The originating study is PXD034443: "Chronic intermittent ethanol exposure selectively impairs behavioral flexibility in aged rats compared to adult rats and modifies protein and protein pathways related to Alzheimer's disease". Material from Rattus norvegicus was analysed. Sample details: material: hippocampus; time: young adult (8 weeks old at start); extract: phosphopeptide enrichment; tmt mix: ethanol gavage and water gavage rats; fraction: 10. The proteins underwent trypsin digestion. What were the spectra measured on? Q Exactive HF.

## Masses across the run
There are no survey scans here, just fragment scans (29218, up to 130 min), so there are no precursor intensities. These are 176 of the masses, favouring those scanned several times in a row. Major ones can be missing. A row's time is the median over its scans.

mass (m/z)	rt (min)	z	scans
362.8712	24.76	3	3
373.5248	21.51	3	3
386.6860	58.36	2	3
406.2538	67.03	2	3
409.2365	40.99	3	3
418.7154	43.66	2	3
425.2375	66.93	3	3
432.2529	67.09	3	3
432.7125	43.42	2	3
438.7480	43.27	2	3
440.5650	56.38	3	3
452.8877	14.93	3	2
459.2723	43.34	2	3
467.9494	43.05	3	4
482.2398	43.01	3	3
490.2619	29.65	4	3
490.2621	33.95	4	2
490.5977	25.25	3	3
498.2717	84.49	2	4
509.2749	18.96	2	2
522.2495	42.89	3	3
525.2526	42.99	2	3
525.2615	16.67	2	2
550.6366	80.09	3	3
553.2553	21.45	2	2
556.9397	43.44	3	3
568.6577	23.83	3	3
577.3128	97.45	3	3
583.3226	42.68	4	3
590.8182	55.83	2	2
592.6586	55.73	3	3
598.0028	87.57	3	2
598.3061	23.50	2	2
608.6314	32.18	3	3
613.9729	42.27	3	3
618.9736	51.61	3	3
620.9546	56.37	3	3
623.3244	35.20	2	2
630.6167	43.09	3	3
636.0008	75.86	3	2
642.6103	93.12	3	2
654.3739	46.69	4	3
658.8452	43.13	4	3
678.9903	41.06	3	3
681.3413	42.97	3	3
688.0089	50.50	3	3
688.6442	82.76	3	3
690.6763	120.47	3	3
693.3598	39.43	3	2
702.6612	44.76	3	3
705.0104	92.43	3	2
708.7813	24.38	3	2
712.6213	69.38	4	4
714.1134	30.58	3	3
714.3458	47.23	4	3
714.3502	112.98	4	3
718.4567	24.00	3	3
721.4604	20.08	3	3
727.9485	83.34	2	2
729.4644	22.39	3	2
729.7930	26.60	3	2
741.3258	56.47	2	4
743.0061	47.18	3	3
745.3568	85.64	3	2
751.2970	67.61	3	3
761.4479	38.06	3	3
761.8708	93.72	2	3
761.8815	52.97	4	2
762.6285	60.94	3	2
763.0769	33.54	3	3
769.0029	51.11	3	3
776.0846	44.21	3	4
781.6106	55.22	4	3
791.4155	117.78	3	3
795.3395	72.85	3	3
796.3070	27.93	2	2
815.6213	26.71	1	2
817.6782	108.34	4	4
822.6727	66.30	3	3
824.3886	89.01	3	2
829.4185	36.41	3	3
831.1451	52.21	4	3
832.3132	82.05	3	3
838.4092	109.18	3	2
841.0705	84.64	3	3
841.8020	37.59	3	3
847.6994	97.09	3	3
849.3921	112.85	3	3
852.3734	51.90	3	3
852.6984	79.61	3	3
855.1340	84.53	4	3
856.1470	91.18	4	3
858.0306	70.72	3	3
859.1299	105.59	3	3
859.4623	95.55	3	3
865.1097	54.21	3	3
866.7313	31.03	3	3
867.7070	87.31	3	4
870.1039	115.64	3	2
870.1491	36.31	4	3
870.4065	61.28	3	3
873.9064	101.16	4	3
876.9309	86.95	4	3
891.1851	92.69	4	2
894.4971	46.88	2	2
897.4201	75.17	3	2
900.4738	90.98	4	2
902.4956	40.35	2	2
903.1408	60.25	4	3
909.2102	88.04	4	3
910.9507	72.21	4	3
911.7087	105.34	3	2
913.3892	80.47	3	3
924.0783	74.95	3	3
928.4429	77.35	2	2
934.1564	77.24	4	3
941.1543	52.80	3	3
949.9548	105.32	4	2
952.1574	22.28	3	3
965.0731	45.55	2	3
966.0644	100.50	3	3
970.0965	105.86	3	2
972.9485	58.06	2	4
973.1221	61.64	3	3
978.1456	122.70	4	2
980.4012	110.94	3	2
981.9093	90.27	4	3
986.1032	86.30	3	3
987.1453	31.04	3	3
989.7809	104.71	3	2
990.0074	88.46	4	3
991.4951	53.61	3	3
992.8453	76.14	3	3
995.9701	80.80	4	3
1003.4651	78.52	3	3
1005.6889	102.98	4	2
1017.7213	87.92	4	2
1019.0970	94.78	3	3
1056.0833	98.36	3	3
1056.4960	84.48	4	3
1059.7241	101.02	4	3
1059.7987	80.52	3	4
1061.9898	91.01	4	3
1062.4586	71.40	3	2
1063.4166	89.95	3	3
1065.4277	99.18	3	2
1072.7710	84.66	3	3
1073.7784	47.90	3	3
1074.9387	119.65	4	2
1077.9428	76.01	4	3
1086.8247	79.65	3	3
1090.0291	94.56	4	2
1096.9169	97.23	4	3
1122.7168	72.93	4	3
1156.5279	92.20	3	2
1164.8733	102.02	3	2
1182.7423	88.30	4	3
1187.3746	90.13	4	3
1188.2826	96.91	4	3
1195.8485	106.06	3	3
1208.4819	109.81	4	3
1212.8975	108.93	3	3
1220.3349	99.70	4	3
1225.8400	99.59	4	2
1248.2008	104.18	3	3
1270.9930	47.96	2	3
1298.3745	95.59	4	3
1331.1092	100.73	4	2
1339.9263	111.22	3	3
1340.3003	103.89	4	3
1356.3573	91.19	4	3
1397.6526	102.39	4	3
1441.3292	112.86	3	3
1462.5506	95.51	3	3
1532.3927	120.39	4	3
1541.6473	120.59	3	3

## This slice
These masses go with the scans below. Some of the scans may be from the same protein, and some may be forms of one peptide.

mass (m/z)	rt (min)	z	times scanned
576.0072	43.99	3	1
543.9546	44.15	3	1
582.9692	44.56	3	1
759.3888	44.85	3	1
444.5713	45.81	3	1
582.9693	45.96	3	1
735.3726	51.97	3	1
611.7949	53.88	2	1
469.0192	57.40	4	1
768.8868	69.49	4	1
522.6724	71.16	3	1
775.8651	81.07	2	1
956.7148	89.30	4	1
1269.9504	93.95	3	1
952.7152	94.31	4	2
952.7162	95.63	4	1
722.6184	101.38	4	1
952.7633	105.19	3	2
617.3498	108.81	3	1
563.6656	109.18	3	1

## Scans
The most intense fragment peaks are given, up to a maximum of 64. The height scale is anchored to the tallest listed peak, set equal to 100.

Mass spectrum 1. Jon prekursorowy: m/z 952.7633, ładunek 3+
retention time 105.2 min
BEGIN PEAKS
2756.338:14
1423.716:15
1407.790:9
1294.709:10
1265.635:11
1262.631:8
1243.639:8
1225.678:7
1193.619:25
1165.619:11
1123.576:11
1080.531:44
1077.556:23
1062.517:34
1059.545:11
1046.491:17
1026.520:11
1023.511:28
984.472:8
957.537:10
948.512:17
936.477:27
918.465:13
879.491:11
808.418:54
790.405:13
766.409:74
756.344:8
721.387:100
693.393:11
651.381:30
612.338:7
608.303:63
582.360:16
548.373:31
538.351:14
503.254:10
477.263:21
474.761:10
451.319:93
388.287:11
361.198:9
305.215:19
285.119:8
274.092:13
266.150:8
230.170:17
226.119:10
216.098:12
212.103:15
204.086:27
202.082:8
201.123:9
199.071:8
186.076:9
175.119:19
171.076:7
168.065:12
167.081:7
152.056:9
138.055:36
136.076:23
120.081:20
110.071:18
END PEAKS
Fragment assignments: b4 at 721.387 | y1 at 451.319 | y4-H3PO4 at 766.409 | b3 at 608.303 | b5 at 808.418 | b8 at 1080.531 | b8-H2O at 1062.517 | y3-H3PO4 at 651.381 | b7 at 1023.511 | b6 at 936.477 | b9 at 1193.619 | b2 at 477.263 | tag ion at 305.215 | y6-H3PO4 at 1046.491 | y2 at 582.360 | b6-H2O at 918.465 | b5-H2O at 790.405 | internal SQ at 216.098 | a9 at 1165.619 | a4 at 693.393 | y5-H3PO4 at 879.491 | internal IS at 201.123 | b10-H2O at 1262.631 | internal SN at 202.082
Possible identities: {"[TMTpro]-GDMISQSGLSNSTES[Phospho]LDS[Phospho]MK[TMTpro] via the M+1 peak": "90%"}

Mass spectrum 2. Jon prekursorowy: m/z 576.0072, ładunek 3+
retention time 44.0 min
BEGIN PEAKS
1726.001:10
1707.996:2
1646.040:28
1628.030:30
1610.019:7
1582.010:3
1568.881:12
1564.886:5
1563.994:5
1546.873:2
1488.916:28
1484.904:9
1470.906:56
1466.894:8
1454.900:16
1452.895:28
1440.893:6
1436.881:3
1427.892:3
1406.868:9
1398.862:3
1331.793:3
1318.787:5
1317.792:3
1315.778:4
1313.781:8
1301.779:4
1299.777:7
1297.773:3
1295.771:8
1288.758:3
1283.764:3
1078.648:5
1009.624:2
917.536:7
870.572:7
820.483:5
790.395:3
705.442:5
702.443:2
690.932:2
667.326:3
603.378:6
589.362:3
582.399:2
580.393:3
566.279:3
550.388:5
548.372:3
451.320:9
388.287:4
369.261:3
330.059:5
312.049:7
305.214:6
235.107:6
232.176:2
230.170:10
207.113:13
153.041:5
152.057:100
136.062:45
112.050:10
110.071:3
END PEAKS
Fragment assignments: precursor at 1726.001 | y1 at 451.320 | tag ion at 305.214 | b6-H3PO4 at 1078.648 | y2 at 550.388 | y6-H3PO4 at 820.483 | b1(2+) at 369.261 | b7-H3PO4(2+) at 589.362 | b5 at 1009.624
Possible identities: {"[TMTpro]-K[TMTpro]AGGSS[Phospho]VK[TMTpro]": "80%", "[TMTpro]-K[TMTpro]AGGS[Phospho]SVK[TMTpro]": "5%"}
These differ only in where the modification sits.

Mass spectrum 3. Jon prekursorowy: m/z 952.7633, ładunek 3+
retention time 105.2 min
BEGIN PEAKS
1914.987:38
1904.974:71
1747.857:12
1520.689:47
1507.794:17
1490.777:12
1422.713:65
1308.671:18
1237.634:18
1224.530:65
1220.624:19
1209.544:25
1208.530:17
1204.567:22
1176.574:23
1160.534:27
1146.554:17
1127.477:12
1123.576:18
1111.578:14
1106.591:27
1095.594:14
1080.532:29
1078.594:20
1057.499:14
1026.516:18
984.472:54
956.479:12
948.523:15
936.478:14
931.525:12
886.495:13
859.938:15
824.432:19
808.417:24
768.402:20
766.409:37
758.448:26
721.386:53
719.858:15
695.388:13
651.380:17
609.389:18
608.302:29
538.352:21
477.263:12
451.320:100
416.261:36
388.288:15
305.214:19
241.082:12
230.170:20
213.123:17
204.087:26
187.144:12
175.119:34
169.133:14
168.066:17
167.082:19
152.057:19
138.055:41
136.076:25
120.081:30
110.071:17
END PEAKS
Fragment assignments: y1 at 451.320 | b4 at 721.386 | y4-H3PO4 at 766.409 | b3 at 608.302 | b8 at 1080.532 | b5 at 808.417 | tag ion at 305.214 | y3-H3PO4 at 651.380 | b6 at 936.478 | b2 at 477.263
Possible identities: {"[TMTpro]-GDMISQSGLSNSTES[Phospho]LDS[Phospho]MK[TMTpro] via the M+1 peak": "45%", "[TMTpro]-GDMISQSGLS[Phospho]NSTESLDS[Phospho]MK[TMTpro] via the M+1 peak": "15%", "[TMTpro]-GDMISQSGLSNST[Phospho]ESLDS[Phospho]MK[TMTpro] via the M+1 peak": "10%", "[TMTpro]-GDMISQSGLSNS[Phospho]TESLDS[Phospho]MK[TMTpro] via the M+1 peak": "10%"}
These differ only in where the modification sits.

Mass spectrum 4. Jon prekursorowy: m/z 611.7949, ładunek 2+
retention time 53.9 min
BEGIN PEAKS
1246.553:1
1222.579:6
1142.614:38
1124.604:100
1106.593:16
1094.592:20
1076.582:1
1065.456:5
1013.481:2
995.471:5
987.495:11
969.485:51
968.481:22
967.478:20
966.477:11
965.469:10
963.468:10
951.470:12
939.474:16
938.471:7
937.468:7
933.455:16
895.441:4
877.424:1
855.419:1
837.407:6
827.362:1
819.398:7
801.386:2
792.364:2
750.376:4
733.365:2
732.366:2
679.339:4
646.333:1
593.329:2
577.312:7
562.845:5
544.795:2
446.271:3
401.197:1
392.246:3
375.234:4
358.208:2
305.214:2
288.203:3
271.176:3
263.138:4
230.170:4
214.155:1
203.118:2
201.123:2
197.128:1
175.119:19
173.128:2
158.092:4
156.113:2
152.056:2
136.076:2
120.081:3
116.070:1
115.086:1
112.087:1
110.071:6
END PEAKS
Fragment assignments: y1 at 175.119 | y5 at 577.312 | b6-H3PO4 at 837.407 | precursor at 1222.579 | b4-H3PO4 at 679.339 | b5-H3PO4 at 750.376 | y1-NH3 at 158.092 | y3 at 375.234 | y2 at 288.203 | y4 at 446.271 | b1 at 392.246 | y2-NH3 at 271.176 | y7-H3PO4 at 733.365 | y3-NH3 at 358.208 | tag ion at 305.214 | y6-H3PO4 at 646.333 | immonium R-NH3 at 112.087
Possible identities: {"[TMTpro]-SSS[Phospho]MASLR": "65%", "[TMTpro]-SS[Phospho]SMASLR": "25%"}
These differ only in where the modification sits.

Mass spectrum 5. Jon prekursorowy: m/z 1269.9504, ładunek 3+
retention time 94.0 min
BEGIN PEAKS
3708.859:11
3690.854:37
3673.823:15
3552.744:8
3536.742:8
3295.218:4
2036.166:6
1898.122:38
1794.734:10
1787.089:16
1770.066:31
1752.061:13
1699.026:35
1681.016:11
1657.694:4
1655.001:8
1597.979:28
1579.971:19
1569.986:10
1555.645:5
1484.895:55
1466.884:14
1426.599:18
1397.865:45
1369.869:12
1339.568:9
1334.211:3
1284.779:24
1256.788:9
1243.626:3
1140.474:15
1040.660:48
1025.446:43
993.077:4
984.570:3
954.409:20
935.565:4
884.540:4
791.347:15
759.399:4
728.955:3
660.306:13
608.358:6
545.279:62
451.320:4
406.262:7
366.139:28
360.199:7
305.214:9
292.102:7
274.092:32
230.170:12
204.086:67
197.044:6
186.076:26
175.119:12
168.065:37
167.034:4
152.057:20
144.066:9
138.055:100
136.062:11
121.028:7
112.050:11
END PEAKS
Fragment assignments: y5 at 545.279 | b8 at 1484.895 | b4 at 1040.660 | b7 at 1397.865 | y9 at 1025.446 | b12 at 1898.122 | b10 at 1699.026 | b11 at 1770.066 | b9 at 1597.979 | b6 at 1284.779 | y8 at 954.409 | b9-H2O at 1579.971 | y13 at 1426.599 | y10 at 1140.474 | y7 at 791.347 | b8-H2O at 1466.884 | b11-H2O at 1752.061 | y6 at 660.306 | y1 at 175.119 | a7 at 1369.869 | b10-H2O at 1681.016 | a9 at 1569.986 | a6 at 1256.788 | tag ion at 305.214 | y12 at 1339.568 | y3 at 360.199 | b1 at 406.262 | b3 at 608.358 | y14 at 1555.645 | b13(2+) at 993.077 | b13-NH3(2+) at 984.570
Possible identities: {"[TMTpro]-TTTK[TMTpro]PFISITAQSS[Phospho]TESAQDAYMDGQGQR": "60%", "[TMTpro]-TTTK[TMTpro]PFISITAQSST[Phospho]ESAQDAYMDGQGQR": "30%", "[TMTpro]-TTTK[TMTpro]PFISITAQS[Phospho]STESAQDAYMDGQGQR": "5%"}
These differ only in where the modification sits.

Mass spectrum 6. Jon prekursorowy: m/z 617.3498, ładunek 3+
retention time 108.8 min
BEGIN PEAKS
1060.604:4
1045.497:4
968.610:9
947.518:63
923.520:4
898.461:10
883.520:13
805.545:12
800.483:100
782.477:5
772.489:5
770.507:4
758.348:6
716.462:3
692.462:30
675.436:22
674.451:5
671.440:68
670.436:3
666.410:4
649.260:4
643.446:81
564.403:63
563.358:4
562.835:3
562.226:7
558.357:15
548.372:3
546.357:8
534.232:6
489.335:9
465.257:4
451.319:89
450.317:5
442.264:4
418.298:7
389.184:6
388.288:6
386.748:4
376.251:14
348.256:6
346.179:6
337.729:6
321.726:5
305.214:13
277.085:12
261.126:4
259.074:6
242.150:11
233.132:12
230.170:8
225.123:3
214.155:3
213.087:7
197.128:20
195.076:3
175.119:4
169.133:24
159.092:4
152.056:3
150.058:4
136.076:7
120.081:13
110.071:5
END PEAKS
Fragment assignments: b5-H3PO4 at 800.483 | y1 at 451.319 | b4-H3PO4 at 671.440 | y2 at 564.403 | b6-H3PO4 at 947.518 | y3 at 692.462 | y3-NH3 at 675.436 | b3-H3PO4 at 558.357 | b1 at 376.251 | tag ion at 305.214 | internal EM[Oxidation] at 277.085 | internal M[Oxidation]I-CO at 233.132 | y4 at 805.545 | internal IQ at 242.150 | b5 at 898.461 | b2 at 489.335 | internal M[Oxidation]IQ at 389.184 | a1 at 348.256 | internal EM[Oxidation]-H2O at 259.074 | y3-H2O at 674.451 | b7-H3PO4 at 1060.604 | b6 at 1045.497 | internal M[Oxidation]I at 261.126 | internal IQ-CO at 214.155
Possible identities: {"[TMTpro]-ALS[Phospho]LEM[Oxidation]IQLK[TMTpro]": "99%"}

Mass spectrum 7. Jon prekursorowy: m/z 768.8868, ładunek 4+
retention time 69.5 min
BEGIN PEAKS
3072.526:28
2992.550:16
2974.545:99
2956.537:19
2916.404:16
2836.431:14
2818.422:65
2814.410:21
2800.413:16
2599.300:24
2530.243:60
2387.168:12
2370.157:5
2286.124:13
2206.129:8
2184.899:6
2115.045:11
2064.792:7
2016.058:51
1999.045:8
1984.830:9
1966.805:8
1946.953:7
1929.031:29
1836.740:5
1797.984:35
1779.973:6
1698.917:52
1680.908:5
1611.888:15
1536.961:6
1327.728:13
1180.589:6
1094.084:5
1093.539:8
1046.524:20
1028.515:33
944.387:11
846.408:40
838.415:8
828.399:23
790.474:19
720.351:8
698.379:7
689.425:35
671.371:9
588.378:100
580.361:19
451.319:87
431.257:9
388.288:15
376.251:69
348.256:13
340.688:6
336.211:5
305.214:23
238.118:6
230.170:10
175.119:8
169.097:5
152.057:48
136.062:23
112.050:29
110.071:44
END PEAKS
Fragment assignments: y2 at 588.378 | y1 at 451.319 | b1 at 376.251 | y15 at 1698.917 | y18 at 2016.058 | immonium H at 110.071 | b6-H3PO4 at 846.408 | y3 at 689.425 | y16 at 1797.984 | y17 at 1929.031 | precursor at 3072.526 | y24-H3PO4 at 2599.300 | tag ion at 305.214 | b8-H3PO4 at 1046.524 | y4 at 790.474 | y14 at 1611.888 | b22-H3PO4 at 2286.124 | a1 at 348.256 | y11 at 1327.728 | b23-H3PO4 at 2387.168 | b6 at 944.387 | y5(2+) at 431.257 | y18-NH3 at 1999.045 | y16-H2O at 1779.973 | y3-H2O(2+) at 336.211 | y15-H2O at 1680.908 | internal PA at 169.097
Possible identities: {"[TMTpro]-APS[Phospho]C[Carbamidomethyl]SGLSMVSGARPGSGPAATTHK[TMTpro]": "65%", "[TMTpro]-APSC[Carbamidomethyl]S[Phospho]GLSMVSGARPGSGPAATTHK[TMTpro]": "30%"}
These differ only in where the modification sits.

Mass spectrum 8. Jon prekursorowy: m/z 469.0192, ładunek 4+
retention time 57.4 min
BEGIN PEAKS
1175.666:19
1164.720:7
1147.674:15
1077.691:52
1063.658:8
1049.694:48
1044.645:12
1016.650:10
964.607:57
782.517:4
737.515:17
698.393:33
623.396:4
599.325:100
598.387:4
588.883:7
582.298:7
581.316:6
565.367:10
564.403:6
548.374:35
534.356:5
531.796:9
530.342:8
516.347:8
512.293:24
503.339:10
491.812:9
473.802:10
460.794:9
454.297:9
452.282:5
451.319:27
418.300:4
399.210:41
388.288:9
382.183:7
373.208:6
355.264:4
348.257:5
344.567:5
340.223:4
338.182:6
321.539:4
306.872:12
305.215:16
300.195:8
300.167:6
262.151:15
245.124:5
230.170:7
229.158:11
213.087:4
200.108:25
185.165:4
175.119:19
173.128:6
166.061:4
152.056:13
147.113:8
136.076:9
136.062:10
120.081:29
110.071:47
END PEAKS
Fragment assignments: y5 at 599.325 | b4-H3PO4 at 964.607 | b5-H3PO4 at 1077.691 | immonium H at 110.071 | y3 at 399.210 | y6 at 698.393 | y3(2+) at 200.108 | y4 at 512.293 | b5 at 1175.666 | y1 at 175.119 | b1 at 737.515 | tag ion at 305.215 | y2 at 262.151 | a5 at 1147.674 | b3-H3PO4(2+) at 454.297 | b4(2+) at 531.796 | y3-NH3 at 382.183 | y5-NH3 at 582.298 | b6-H3PO4(2+) at 588.883 | y5(2+) at 300.167 | y5-H2O at 581.316 | internal SLH at 338.182 | y2-NH3 at 245.124
Possible identities: {"[TMTpro]-K[TMTpro]TS[Phospho]GLVSLHSR": "75%", "[TMTpro]-K[TMTpro]T[Phospho]SGLVSLHSR": "25%"}
These differ only in where the modification sits.

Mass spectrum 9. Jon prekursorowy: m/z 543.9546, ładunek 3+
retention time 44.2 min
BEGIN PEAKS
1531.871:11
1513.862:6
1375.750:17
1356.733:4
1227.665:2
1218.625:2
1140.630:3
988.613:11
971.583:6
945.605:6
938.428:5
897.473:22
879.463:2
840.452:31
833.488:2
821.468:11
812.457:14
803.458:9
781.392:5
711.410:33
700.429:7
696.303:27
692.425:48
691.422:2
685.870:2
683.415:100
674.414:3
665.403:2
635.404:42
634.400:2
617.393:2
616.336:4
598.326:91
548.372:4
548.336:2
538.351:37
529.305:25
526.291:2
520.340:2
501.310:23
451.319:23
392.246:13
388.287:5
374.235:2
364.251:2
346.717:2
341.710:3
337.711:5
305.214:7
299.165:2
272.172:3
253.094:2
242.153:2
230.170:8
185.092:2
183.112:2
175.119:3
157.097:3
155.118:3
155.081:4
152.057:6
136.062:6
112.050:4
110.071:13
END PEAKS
Fragment assignments: b3-H3PO4 at 598.326 | y4 at 692.425 | y3 at 635.404 | y2 at 538.351 | b4-H3PO4 at 711.410 | b5-H3PO4 at 840.452 | b3 at 696.303 | b2 at 529.305 | y1 at 451.319 | a2 at 501.310 | b6-H3PO4 at 897.473 | immonium H at 110.071 | b1 at 392.246 | y5 at 821.468 | y5-H2O at 803.458 | tag ion at 305.214 | b5 at 938.428 | y4-H2O(2+) at 337.711 | internal GP at 155.081 | internal PS-CO at 157.097 | y8-H3PO4 at 1140.630 | y4-H2O at 674.414 | y2-H2O at 520.340 | internal PS at 185.092 | y3-H2O at 617.393 | y4(2+) at 346.717 | a1 at 364.251
Possible identities: {"[TMTpro]-SHS[Phospho]LEGPSK[TMTpro]": "99%"}

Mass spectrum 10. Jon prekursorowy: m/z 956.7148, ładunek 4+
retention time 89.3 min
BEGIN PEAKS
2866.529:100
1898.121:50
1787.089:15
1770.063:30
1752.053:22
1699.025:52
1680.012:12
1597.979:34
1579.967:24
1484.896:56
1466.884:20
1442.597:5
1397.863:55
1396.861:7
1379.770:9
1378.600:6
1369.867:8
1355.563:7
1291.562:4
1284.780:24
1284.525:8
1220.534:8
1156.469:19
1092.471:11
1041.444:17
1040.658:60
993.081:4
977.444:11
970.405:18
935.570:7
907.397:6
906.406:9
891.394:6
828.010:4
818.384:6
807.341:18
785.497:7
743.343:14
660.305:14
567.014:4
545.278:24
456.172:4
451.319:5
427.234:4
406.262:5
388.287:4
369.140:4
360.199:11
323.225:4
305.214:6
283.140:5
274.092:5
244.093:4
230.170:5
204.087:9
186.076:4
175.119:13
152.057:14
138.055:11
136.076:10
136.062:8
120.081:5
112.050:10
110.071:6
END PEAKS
Fragment assignments: b4 at 1040.658 | b8 at 1484.896 | b7 at 1397.863 | b10 at 1699.025 | b12 at 1898.121 | b9 at 1597.979 | b11 at 1770.063 | b9-H2O at 1579.967 | b6 at 1284.780 | y5 at 545.278 | b11-H2O at 1752.053 | b8-H2O at 1466.884 | y10 at 1156.469 | y8 at 970.405 | y7 at 807.341 | y9 at 1041.444 | y6 at 660.305 | y7-CH4SO at 743.343 | y1 at 175.119 | y10-CH4SO at 1092.471 | y3 at 360.199 | y9-CH4SO at 977.444 | immonium Y at 136.076 | y8-CH4SO at 906.406 | y11 at 1284.525 | y11-CH4SO at 1220.534 | a7 at 1369.867 | y12 at 1355.563 | y13-CH4SO at 1378.600 | tag ion at 305.214 | y13 at 1442.597 | immonium F at 120.081 | b1 at 406.262 | internal QD at 244.093 | b13(2+) at 993.081 | y12-CH4SO at 1291.562
Possible identities: {"[TMTpro]-TTTK[TMTpro]PFISITAQSS[Phospho]TESAQDAYM[Oxidation]DGQGQR": "65%", "[TMTpro]-TTTK[TMTpro]PFISITAQSST[Phospho]ESAQDAYM[Oxidation]DGQGQR": "20%", "[TMTpro]-TTTK[TMTpro]PFISITAQS[Phospho]STESAQDAYM[Oxidation]DGQGQR": "5%"}
These differ only in where the modification sits.

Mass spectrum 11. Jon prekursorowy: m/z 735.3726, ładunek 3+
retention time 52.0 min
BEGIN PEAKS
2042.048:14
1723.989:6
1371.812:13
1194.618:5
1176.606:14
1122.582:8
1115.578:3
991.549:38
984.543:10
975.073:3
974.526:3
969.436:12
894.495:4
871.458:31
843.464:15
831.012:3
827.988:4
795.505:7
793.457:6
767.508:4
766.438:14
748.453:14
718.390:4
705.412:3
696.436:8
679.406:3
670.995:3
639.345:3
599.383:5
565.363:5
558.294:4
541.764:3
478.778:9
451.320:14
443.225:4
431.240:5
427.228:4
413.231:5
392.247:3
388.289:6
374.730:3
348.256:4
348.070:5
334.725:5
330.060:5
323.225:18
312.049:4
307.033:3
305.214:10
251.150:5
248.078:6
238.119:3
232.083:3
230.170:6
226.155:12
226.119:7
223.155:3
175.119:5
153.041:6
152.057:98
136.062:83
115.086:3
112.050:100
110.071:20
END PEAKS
Fragment assignments: y6 at 991.549 | b6-H3PO4 at 871.458 | immonium H at 110.071 | y4 at 766.438 | y1 at 451.320 | b6 at 969.436 | tag ion at 305.214 | b7-H3PO4 at 984.543 | y7 at 1122.582 | y2 at 565.363 | y5 at 894.495 | b8-H3PO4(2+) at 558.294 | b7(2+) at 541.764 | b1 at 392.247 | y6-NH3 at 974.526 | y3 at 679.406 | b8-H3PO4 at 1115.578
Possible identities: {"[TMTpro]-SSSS[Phospho]VHLMPQSNNK[TMTpro]": "40%", "[TMTpro]-SSS[Phospho]SVHLMPQSNNK[TMTpro]": "30%", "[TMTpro]-SS[Phospho]SSVHLMPQSNNK[TMTpro]": "25%"}
These differ only in where the modification sits.

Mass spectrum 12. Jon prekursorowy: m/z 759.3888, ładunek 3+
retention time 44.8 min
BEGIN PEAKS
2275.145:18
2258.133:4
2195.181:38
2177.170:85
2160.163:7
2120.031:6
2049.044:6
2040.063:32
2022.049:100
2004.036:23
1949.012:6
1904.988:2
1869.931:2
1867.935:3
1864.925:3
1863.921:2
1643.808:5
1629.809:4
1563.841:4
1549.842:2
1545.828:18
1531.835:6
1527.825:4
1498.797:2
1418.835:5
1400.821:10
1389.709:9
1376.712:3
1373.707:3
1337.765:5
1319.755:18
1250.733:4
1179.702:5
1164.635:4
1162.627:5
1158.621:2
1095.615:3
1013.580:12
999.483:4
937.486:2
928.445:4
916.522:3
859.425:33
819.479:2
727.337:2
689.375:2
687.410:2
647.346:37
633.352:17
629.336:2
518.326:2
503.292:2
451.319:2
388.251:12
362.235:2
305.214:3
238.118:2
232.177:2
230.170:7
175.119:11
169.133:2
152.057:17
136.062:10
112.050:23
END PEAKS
Fragment assignments: y6 at 647.346 | y8 at 859.425 | b9-H3PO4 at 1319.755 | y13-H3PO4 at 1545.828 | b4 at 633.352 | y1 at 175.119 | b11-H3PO4 at 1531.835 | b7 at 1179.702 | y13 at 1643.808 | y9-H3PO4 at 928.445 | b8 at 1250.733 | b11 at 1629.809 | y10-H3PO4 at 999.483 | tag ion at 305.214 | y6-H2O at 629.336 | b1 at 362.235 | y4 at 503.292 | b15-H3PO4 at 1904.988 | b3 at 518.326
Possible identities: {"[TMTpro]-GGVN[Deamidated]GGK[TMTpro]AS[Phospho]PDGSQTVR": "90%"}

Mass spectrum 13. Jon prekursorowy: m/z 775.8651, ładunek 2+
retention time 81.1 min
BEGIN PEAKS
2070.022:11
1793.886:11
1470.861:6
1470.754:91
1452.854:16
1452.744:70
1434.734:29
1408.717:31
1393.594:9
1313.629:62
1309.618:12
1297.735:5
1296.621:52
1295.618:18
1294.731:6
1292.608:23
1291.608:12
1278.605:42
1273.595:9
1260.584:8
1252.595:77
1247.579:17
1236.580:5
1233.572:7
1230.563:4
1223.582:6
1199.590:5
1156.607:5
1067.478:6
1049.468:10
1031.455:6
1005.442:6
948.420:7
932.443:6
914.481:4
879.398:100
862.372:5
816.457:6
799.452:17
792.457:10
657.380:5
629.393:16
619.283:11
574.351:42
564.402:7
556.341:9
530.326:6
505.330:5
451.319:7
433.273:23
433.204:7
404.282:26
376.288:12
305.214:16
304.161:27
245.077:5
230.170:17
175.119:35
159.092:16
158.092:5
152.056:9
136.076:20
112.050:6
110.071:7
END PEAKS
Fragment assignments: y6 at 879.398 | b3-H3PO4 at 574.351 | y1 at 175.119 | y2 at 304.161 | b1 at 404.282 | immonium Y at 136.076 | tag ion at 305.214 | immonium W at 159.092 | a1 at 376.288 | y4 at 619.283 | y8-H3PO4 at 1049.468 | y3 at 433.204 | y7-H3PO4 at 948.420 | b5 at 932.443 | b2 at 505.330 | y1-NH3 at 158.092 | y6-NH3 at 862.372
Possible identities: {"[TMTpro]-VTS[Phospho]PYWEER": "99%"}

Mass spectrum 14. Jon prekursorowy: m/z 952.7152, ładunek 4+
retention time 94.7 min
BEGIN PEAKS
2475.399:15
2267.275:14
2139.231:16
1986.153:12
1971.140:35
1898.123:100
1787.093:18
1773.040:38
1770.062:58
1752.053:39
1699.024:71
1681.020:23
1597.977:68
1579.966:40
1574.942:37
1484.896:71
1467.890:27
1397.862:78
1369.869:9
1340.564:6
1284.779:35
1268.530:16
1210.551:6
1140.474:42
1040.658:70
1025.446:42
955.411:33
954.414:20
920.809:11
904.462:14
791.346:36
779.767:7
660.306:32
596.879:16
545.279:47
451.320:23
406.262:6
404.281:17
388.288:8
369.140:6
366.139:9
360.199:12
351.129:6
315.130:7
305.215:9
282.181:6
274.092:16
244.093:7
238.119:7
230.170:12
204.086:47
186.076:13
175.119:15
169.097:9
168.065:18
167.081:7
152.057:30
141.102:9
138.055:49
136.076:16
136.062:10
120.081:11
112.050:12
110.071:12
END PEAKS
Fragment assignments: b12 at 1898.123 | b7 at 1397.862 | b8 at 1484.896 | b10 at 1699.024 | b4 at 1040.658 | b9 at 1597.977 | b11 at 1770.062 | y5 at 545.279 | y9 at 1025.446 | y10 at 1140.474 | b9-H2O at 1579.966 | b11-H2O at 1752.053 | y7 at 791.346 | b6 at 1284.779 | y6 at 660.306 | b10-H2O at 1681.020 | y8 at 954.414 | y11 at 1268.530 | immonium Y at 136.076 | y1 at 175.119 | y3 at 360.199 | immonium F at 120.081 | a7 at 1369.869 | tag ion at 305.215 | internal QD at 244.093 | internal AQD at 315.130 | b1 at 406.262
Possible identities: {"[TMTpro]-TTTK[TMTpro]PFISITAQSS[Phospho]TESAQDAYMDGQGQR": "35%", "[TMTpro]-TTTK[TMTpro]PFISITAQSSTES[Phospho]AQDAYMDGQGQR": "30%", "[TMTpro]-TTTK[TMTpro]PFISITAQS[Phospho]STESAQDAYMDGQGQR": "20%", "[TMTpro]-TTTK[TMTpro]PFISITAQSST[Phospho]ESAQDAYMDGQGQR": "10%"}
These differ only in where the modification sits.

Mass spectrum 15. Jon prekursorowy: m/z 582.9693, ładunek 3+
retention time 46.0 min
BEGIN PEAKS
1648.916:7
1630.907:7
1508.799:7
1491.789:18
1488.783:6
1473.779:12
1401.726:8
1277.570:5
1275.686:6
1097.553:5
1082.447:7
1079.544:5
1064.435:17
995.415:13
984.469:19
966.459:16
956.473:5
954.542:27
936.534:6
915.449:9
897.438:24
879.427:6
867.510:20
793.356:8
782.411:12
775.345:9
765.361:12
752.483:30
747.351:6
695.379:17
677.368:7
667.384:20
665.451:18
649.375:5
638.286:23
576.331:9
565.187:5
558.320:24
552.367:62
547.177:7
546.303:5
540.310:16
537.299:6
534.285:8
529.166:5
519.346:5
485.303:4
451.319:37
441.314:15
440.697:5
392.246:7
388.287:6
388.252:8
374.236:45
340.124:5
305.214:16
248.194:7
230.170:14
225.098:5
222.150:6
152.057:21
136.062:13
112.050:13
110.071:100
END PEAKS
Fragment assignments: immonium H at 110.071 | y2 at 552.367 | y1 at 451.319 | y4 at 752.483 | y6 at 954.542 | b6-H3PO4 at 897.438 | b3-H3PO4 at 558.320 | b3-H2O at 638.286 | y5 at 867.510 | b7-H3PO4 at 984.469 | y3 at 665.451 | b7-H2O at 1064.435 | b4-H3PO4 at 695.379 | tag ion at 305.214 | b6 at 995.415 | b5-H3PO4 at 782.411 | a4 at 765.361 | b4-H2O at 775.345 | b4 at 793.356 | b7 at 1082.447 | y7-H2O(2+) at 537.299 | y6-H2O at 936.534 | y9 at 1275.686 | b5(2+) at 440.697 | b8-H3PO4 at 1097.553 | internal SH at 225.098 | y7(2+) at 546.303 | internal HSD at 340.124
Possible identities: {"[TMTpro]-S[Phospho]PSHSDSLTK[TMTpro]": "98%"}

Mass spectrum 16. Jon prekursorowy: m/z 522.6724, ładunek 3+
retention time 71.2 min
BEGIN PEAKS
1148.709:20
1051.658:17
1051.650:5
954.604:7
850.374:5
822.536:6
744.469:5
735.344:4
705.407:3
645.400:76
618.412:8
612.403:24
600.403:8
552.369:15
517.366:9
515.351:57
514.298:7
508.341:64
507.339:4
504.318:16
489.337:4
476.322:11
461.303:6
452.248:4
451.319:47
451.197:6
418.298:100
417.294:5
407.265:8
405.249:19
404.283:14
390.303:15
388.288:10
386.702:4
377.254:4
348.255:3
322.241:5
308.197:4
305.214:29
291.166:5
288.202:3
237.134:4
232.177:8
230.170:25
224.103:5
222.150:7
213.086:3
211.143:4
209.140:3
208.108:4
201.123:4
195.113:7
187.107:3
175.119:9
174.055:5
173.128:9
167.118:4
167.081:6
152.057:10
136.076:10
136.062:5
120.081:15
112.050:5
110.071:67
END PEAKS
Fragment assignments: b1 at 418.298 | y3 at 645.400 | immonium H at 110.071 | y2 at 508.341 | b2 at 515.351 | y1 at 451.319 | tag ion at 305.214 | b3 at 612.403 | y8 at 1148.709 | internal PPPL at 405.249 | y7 at 1051.658 | internal PPPLV at 504.318 | a1 at 390.303 | internal PPLV at 407.265 | internal PP at 195.113 | y6 at 954.604 | b5 at 822.536 | y4 at 744.469 | internal PPL at 308.197 | internal VH at 237.134 | internal PL at 211.143 | internal PP-CO at 167.118 | internal VH-CO at 209.140
Possible identities: {"[TMTpro]-IPPPLVHGK[TMTpro]": "99%"}

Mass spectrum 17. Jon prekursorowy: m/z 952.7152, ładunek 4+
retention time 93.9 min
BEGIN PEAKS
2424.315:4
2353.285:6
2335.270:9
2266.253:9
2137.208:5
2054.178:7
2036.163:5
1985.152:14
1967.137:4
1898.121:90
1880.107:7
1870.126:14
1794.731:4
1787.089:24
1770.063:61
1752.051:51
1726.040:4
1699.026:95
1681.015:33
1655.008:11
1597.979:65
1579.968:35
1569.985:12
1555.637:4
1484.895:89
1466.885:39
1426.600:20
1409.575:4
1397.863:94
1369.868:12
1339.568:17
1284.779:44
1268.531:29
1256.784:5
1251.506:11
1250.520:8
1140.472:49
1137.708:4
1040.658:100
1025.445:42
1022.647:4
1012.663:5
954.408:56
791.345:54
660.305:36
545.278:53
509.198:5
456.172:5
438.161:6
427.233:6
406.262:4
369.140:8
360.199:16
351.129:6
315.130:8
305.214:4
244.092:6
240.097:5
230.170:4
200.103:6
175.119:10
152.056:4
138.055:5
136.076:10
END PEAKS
Fragment assignments: b4 at 1040.658 | b10 at 1699.026 | b7 at 1397.863 | b12 at 1898.121 | b8 at 1484.895 | b9 at 1597.979 | b11 at 1770.063 | y8 at 954.408 | y7 at 791.345 | y5 at 545.278 | b11-H2O at 1752.051 | y10 at 1140.472 | b6 at 1284.779 | y9 at 1025.445 | b8-H2O at 1466.885 | y6 at 660.305 | b9-H2O at 1579.968 | b10-H2O at 1681.015 | y11 at 1268.531 | y13 at 1426.600 | y12 at 1339.568 | y3 at 360.199 | b13 at 1985.152 | a12 at 1870.126 | a9 at 1569.985 | a7 at 1369.868 | y11-NH3 at 1251.506 | y1 at 175.119 | immonium Y at 136.076 | internal AQD at 315.130 | y11-H2O at 1250.520 | b14-H3PO4 at 2054.178 | b12-H2O at 1880.107 | internal QD at 244.092 | internal AQ at 200.103 | a6 at 1256.784 | a4 at 1012.663 | b5 at 1137.708 | b13-H2O at 1967.137 | y13-NH3 at 1409.575 | tag ion at 305.214 | b4-H2O at 1022.647 | b1 at 406.262 | y14 at 1555.637
Possible identities: {"[TMTpro]-TTTK[TMTpro]PFISITAQSS[Phospho]TESAQDAYMDGQGQR": "75%", "[TMTpro]-TTTK[TMTpro]PFISITAQSST[Phospho]ESAQDAYMDGQGQR": "15%", "[TMTpro]-TTTK[TMTpro]PFISITAQS[Phospho]STESAQDAYMDGQGQR": "10%"}
These differ only in where the modification sits.

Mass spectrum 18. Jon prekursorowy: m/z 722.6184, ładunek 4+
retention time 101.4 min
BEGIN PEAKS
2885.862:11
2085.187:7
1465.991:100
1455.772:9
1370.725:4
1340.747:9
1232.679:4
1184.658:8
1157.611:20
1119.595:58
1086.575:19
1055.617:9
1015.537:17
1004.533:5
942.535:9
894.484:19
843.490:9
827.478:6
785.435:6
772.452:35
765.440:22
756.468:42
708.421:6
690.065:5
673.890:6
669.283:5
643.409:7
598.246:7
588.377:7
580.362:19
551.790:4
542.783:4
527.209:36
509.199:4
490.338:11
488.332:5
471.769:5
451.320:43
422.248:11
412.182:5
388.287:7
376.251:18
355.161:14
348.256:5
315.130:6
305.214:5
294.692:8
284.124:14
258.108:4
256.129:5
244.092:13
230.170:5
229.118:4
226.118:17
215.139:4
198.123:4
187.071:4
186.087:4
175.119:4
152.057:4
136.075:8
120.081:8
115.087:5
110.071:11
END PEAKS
Fragment assignments: y7 at 1119.595 | y1 at 451.320 | internal PGEAGD at 527.209 | b5 at 772.452 | y4 at 765.440 | b10 at 1157.611 | b9 at 1086.575 | y5 at 894.484 | y2 at 580.362 | b1 at 376.251 | b8 at 1015.537 | internal PQE at 355.161 | internal PGE at 284.124 | internal AGD at 244.092 | b6 at 843.490 | b4 at 643.409 | y3 at 708.421 | internal QEG at 315.130 | internal PQEG at 412.182 | tag ion at 305.214 | internal PQEGQE at 669.283 | a1 at 348.256 | y6-H2O at 1004.533 | y7-NH3(2+) at 551.790 | internal GEA at 258.108 | y8 at 1232.679
Possible identities: {"[TMTpro]-AIPGEAGDAAMLS[Phospho]SLPQEGQEK[TMTpro]": "55%", "[TMTpro]-AIPGEAGDAAMLSS[Phospho]LPQEGQEK[TMTpro]": "45%"}
These differ only in where the modification sits.

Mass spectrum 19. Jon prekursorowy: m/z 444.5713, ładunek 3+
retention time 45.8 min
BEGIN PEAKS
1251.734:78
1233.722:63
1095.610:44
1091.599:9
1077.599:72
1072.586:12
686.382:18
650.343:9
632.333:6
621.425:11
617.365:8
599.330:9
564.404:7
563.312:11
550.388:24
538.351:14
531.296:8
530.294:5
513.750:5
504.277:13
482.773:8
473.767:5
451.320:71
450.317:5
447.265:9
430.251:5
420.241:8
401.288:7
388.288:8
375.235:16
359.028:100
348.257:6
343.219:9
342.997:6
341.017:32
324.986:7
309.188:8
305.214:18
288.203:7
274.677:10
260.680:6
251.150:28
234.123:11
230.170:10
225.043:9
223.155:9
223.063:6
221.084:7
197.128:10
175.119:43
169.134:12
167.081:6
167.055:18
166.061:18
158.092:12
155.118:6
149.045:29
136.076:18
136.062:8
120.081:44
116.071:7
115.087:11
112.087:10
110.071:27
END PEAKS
Fragment assignments: y1 at 175.119 | tag ion at 305.214 | y6-H3PO4 at 686.382 | y3 at 375.235 | y4 at 504.277 | y1-NH3 at 158.092 | b2(2+) at 274.677 | immonium R-NH3 at 112.087 | y5 at 617.365 | y5(2+) at 309.188 | y2 at 288.203 | b6-H2O(2+) at 513.750 | b6-H3PO4(2+) at 473.767 | b5-H3PO4(2+) at 430.251
Possible identities: {"[TMTpro]-SRS[Phospho]LESLR": "80%", "[TMTpro]-S[Phospho]RSLESLR": "5%"}
These differ only in where the modification sits.

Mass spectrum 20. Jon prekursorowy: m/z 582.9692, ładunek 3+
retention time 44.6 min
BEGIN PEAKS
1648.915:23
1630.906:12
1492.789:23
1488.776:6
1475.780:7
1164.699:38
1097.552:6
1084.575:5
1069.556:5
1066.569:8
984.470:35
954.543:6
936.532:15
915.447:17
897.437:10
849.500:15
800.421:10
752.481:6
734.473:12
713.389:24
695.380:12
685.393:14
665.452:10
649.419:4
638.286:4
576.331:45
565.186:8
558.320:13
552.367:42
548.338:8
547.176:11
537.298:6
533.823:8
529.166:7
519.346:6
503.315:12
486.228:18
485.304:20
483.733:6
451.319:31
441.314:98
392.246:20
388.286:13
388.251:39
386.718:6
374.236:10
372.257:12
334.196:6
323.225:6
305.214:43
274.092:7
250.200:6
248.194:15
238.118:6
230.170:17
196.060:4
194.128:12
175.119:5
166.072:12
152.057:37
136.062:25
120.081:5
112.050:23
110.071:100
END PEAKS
The same precursor as scan 15. A modification may sit on another residue here, which would move the fragments between the two sites. Shared peaks include scan 15's y1, y2 and y3.
Fragment assignments: immonium H at 110.071 | b3 at 576.331 | tag ion at 305.214 | y2 at 552.367 | b7-H3PO4 at 984.470 | y1 at 451.319 | b4 at 713.389 | b1 at 392.246 | b6 at 915.447 | y6-H3PO4 at 936.532 | y5-H3PO4 at 849.500 | a4 at 685.393 | b3-H2O at 558.320 | b4-H2O at 695.380 | y4-H3PO4 at 734.473 | b5 at 800.421 | y3 at 665.452 | b6-H2O at 897.437 | a3 at 548.338 | y7-H3PO4(2+) at 537.298 | b8-H3PO4 at 1097.552
Possible identities: {"[TMTpro]-SPSHSDS[Phospho]LTK[TMTpro]": "99%"}

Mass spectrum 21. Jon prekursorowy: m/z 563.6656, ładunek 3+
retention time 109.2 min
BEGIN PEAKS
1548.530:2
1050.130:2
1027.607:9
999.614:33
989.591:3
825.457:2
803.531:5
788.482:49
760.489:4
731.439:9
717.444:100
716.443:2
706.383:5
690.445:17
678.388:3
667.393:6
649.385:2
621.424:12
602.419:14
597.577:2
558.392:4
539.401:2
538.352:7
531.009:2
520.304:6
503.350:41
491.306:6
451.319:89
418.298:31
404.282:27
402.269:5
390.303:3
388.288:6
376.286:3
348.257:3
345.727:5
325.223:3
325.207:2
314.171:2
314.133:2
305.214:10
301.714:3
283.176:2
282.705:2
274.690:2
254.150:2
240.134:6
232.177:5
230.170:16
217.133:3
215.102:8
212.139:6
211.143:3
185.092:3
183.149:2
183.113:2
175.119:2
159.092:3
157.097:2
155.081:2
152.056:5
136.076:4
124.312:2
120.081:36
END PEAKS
Fragment assignments: b4 at 717.444 | y1 at 451.319 | b5 at 788.482 | b2 at 503.350 | b1 at 404.282 | y4-H3PO4 at 690.445 | b3 at 602.419 | y3 at 621.424 | tag ion at 305.214 | b8-H3PO4 at 1027.607 | internal VD at 215.102 | y4-H3PO4(2+) at 345.727 | y5-H3PO4(2+) at 402.269 | y5-H3PO4 at 803.531 | a5 at 760.489 | a1 at 376.286 | y7-H3PO4 at 989.591 | internal VVD at 314.171 | y2(2+) at 282.705 | precursor-H3PO4(3+) at 531.009
Possible identities: {"[TMTpro]-VVVDALS[Phospho]GLK[TMTpro]": "99%"}

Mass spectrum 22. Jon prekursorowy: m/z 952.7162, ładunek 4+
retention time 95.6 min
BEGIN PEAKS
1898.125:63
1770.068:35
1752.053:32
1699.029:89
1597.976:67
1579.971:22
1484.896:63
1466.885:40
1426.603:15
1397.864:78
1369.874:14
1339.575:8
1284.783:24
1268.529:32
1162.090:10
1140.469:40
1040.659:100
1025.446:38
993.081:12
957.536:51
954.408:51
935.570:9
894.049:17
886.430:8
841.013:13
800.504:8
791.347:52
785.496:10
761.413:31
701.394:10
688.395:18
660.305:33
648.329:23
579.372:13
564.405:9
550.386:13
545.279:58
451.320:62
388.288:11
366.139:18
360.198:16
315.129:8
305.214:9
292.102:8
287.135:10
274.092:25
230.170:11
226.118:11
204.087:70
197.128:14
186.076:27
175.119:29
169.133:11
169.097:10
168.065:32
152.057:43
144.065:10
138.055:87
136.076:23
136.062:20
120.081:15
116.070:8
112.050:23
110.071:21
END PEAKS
Fragment assignments: b4 at 1040.659 | b10 at 1699.029 | b7 at 1397.864 | b9 at 1597.976 | b12 at 1898.125 | b8 at 1484.896 | y5 at 545.279 | y7 at 791.347 | y8 at 954.408 | b8-H2O at 1466.885 | y10 at 1140.469 | y9 at 1025.446 | b11 at 1770.068 | y6 at 660.305 | y11 at 1268.529 | b11-H2O at 1752.053 | y1 at 175.119 | b6 at 1284.783 | immonium Y at 136.076 | b9-H2O at 1579.971 | y3 at 360.198 | y13 at 1426.603 | immonium F at 120.081 | a7 at 1369.874 | b10-H2O(2+) at 841.013 | b13(2+) at 993.081 | internal AQS at 287.135 | tag ion at 305.214 | internal AQD at 315.129 | y12 at 1339.575
Possible identities: {"[TMTpro]-TTTK[TMTpro]PFISITAQSS[Phospho]TESAQDAYMDGQGQR": "60%", "[TMTpro]-TTTK[TMTpro]PFISITAQSST[Phospho]ESAQDAYMDGQGQR": "20%", "[TMTpro]-TTTK[TMTpro]PFISITAQS[Phospho]STESAQDAYMDGQGQR": "10%"}
These differ only in where the modification sits.

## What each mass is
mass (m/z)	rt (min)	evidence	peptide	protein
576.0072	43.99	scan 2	[TMTpro]-K[TMTpro]AGGSS[Phospho]VK[TMTpro] (site uncertain)	Usp31
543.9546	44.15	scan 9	[TMTpro]-SHS[Phospho]LEGPSK[TMTpro]	a variant or close relative of Dlgap1
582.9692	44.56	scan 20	[TMTpro]-SPSHSDS[Phospho]LTK[TMTpro]	Usp31
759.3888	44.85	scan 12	[TMTpro]-GGVN[Deamidated]GGK[TMTpro]AS[Phospho]PDGSQTVR	Dlgap1
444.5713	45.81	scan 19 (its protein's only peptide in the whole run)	[TMTpro]-SRS[Phospho]LESLR (site uncertain)	Arhgef4 (rests on one peptide)
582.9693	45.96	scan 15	[TMTpro]-S[Phospho]PSHSDSLTK[TMTpro]	Usp31
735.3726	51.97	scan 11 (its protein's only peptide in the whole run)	[TMTpro]-SSSS[Phospho]VHLMPQSNNK[TMTpro] (site uncertain)	Camk2g (rests on one peptide)
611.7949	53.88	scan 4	[TMTpro]-SSS[Phospho]MASLR (site uncertain)	Usp31
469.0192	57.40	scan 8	[TMTpro]-K[TMTpro]TS[Phospho]GLVSLHSR (site uncertain)	Prkg2
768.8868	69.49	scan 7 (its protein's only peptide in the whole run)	[TMTpro]-APS[Phospho]C[Carbamidomethyl]SGLSMVSGARPGSGPAATTHK[TMTpro] (site uncertain)	Spast (rests on one peptide)
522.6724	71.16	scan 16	[TMTpro]-IPPPLVHGK[TMTpro]	Ckmt1
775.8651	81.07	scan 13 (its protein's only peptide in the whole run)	[TMTpro]-VTS[Phospho]PYWEER	Cyld (rests on one peptide)
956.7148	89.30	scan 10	[TMTpro]-TTTK[TMTpro]PFISITAQSS[Phospho]TESAQDAYM[Oxidation]DGQGQR (site uncertain)	Dlgap1
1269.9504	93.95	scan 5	[TMTpro]-TTTK[TMTpro]PFISITAQSS[Phospho]TESAQDAYMDGQGQR (site uncertain)	Dlgap1
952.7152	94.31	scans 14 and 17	[TMTpro]-TTTK[TMTpro]PFISITAQSS[Phospho]TESAQDAYMDGQGQR (site uncertain)	Dlgap1
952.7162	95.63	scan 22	[TMTpro]-TTTK[TMTpro]PFISITAQSS[Phospho]TESAQDAYMDGQGQR (site uncertain)	Dlgap1
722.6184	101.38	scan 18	[TMTpro]-AIPGEAGDAAMLS[Phospho]SLPQEGQEK[TMTpro] (site uncertain)	Rmdn3
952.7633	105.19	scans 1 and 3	[TMTpro]-GDMISQSGLSNSTES[Phospho]LDS[Phospho]MK[TMTpro] via the M+1 peak	Dlgap1
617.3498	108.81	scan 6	[TMTpro]-ALS[Phospho]LEM[Oxidation]IQLK[TMTpro]	Prkg2
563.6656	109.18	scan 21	[TMTpro]-VVVDALS[Phospho]GLK[TMTpro]	Ckmt1

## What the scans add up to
- Scans 1, 5, 9, 10, 12, 14, 17 and 22: 4 peptides of Disks large-associated protein 1 (Dlgap1, P97836) or of its close relatives. Scan 3 may belong here too.
- Scans 2, 4, 15 and 20: 3 peptides of ubiquitinyl hydrolase 1 (Usp31, D3ZU27). These scans cover residues 1004-1013, 1195-1202 and 1250-1257 of its 1349 residues.
- Scans 6 and 8: 2 peptides of cGMP-dependent protein kinase 2 (Prkg2, Q64595). These scans cover residues 108-118 and 429-438 of its 762 residues.
- Scans 16 and 21: 2 peptides of Creatine kinase U-type, mitochondrial (Ckmt1, P25809). These scans cover residues 191-200 and 409-417 of its 418 residues.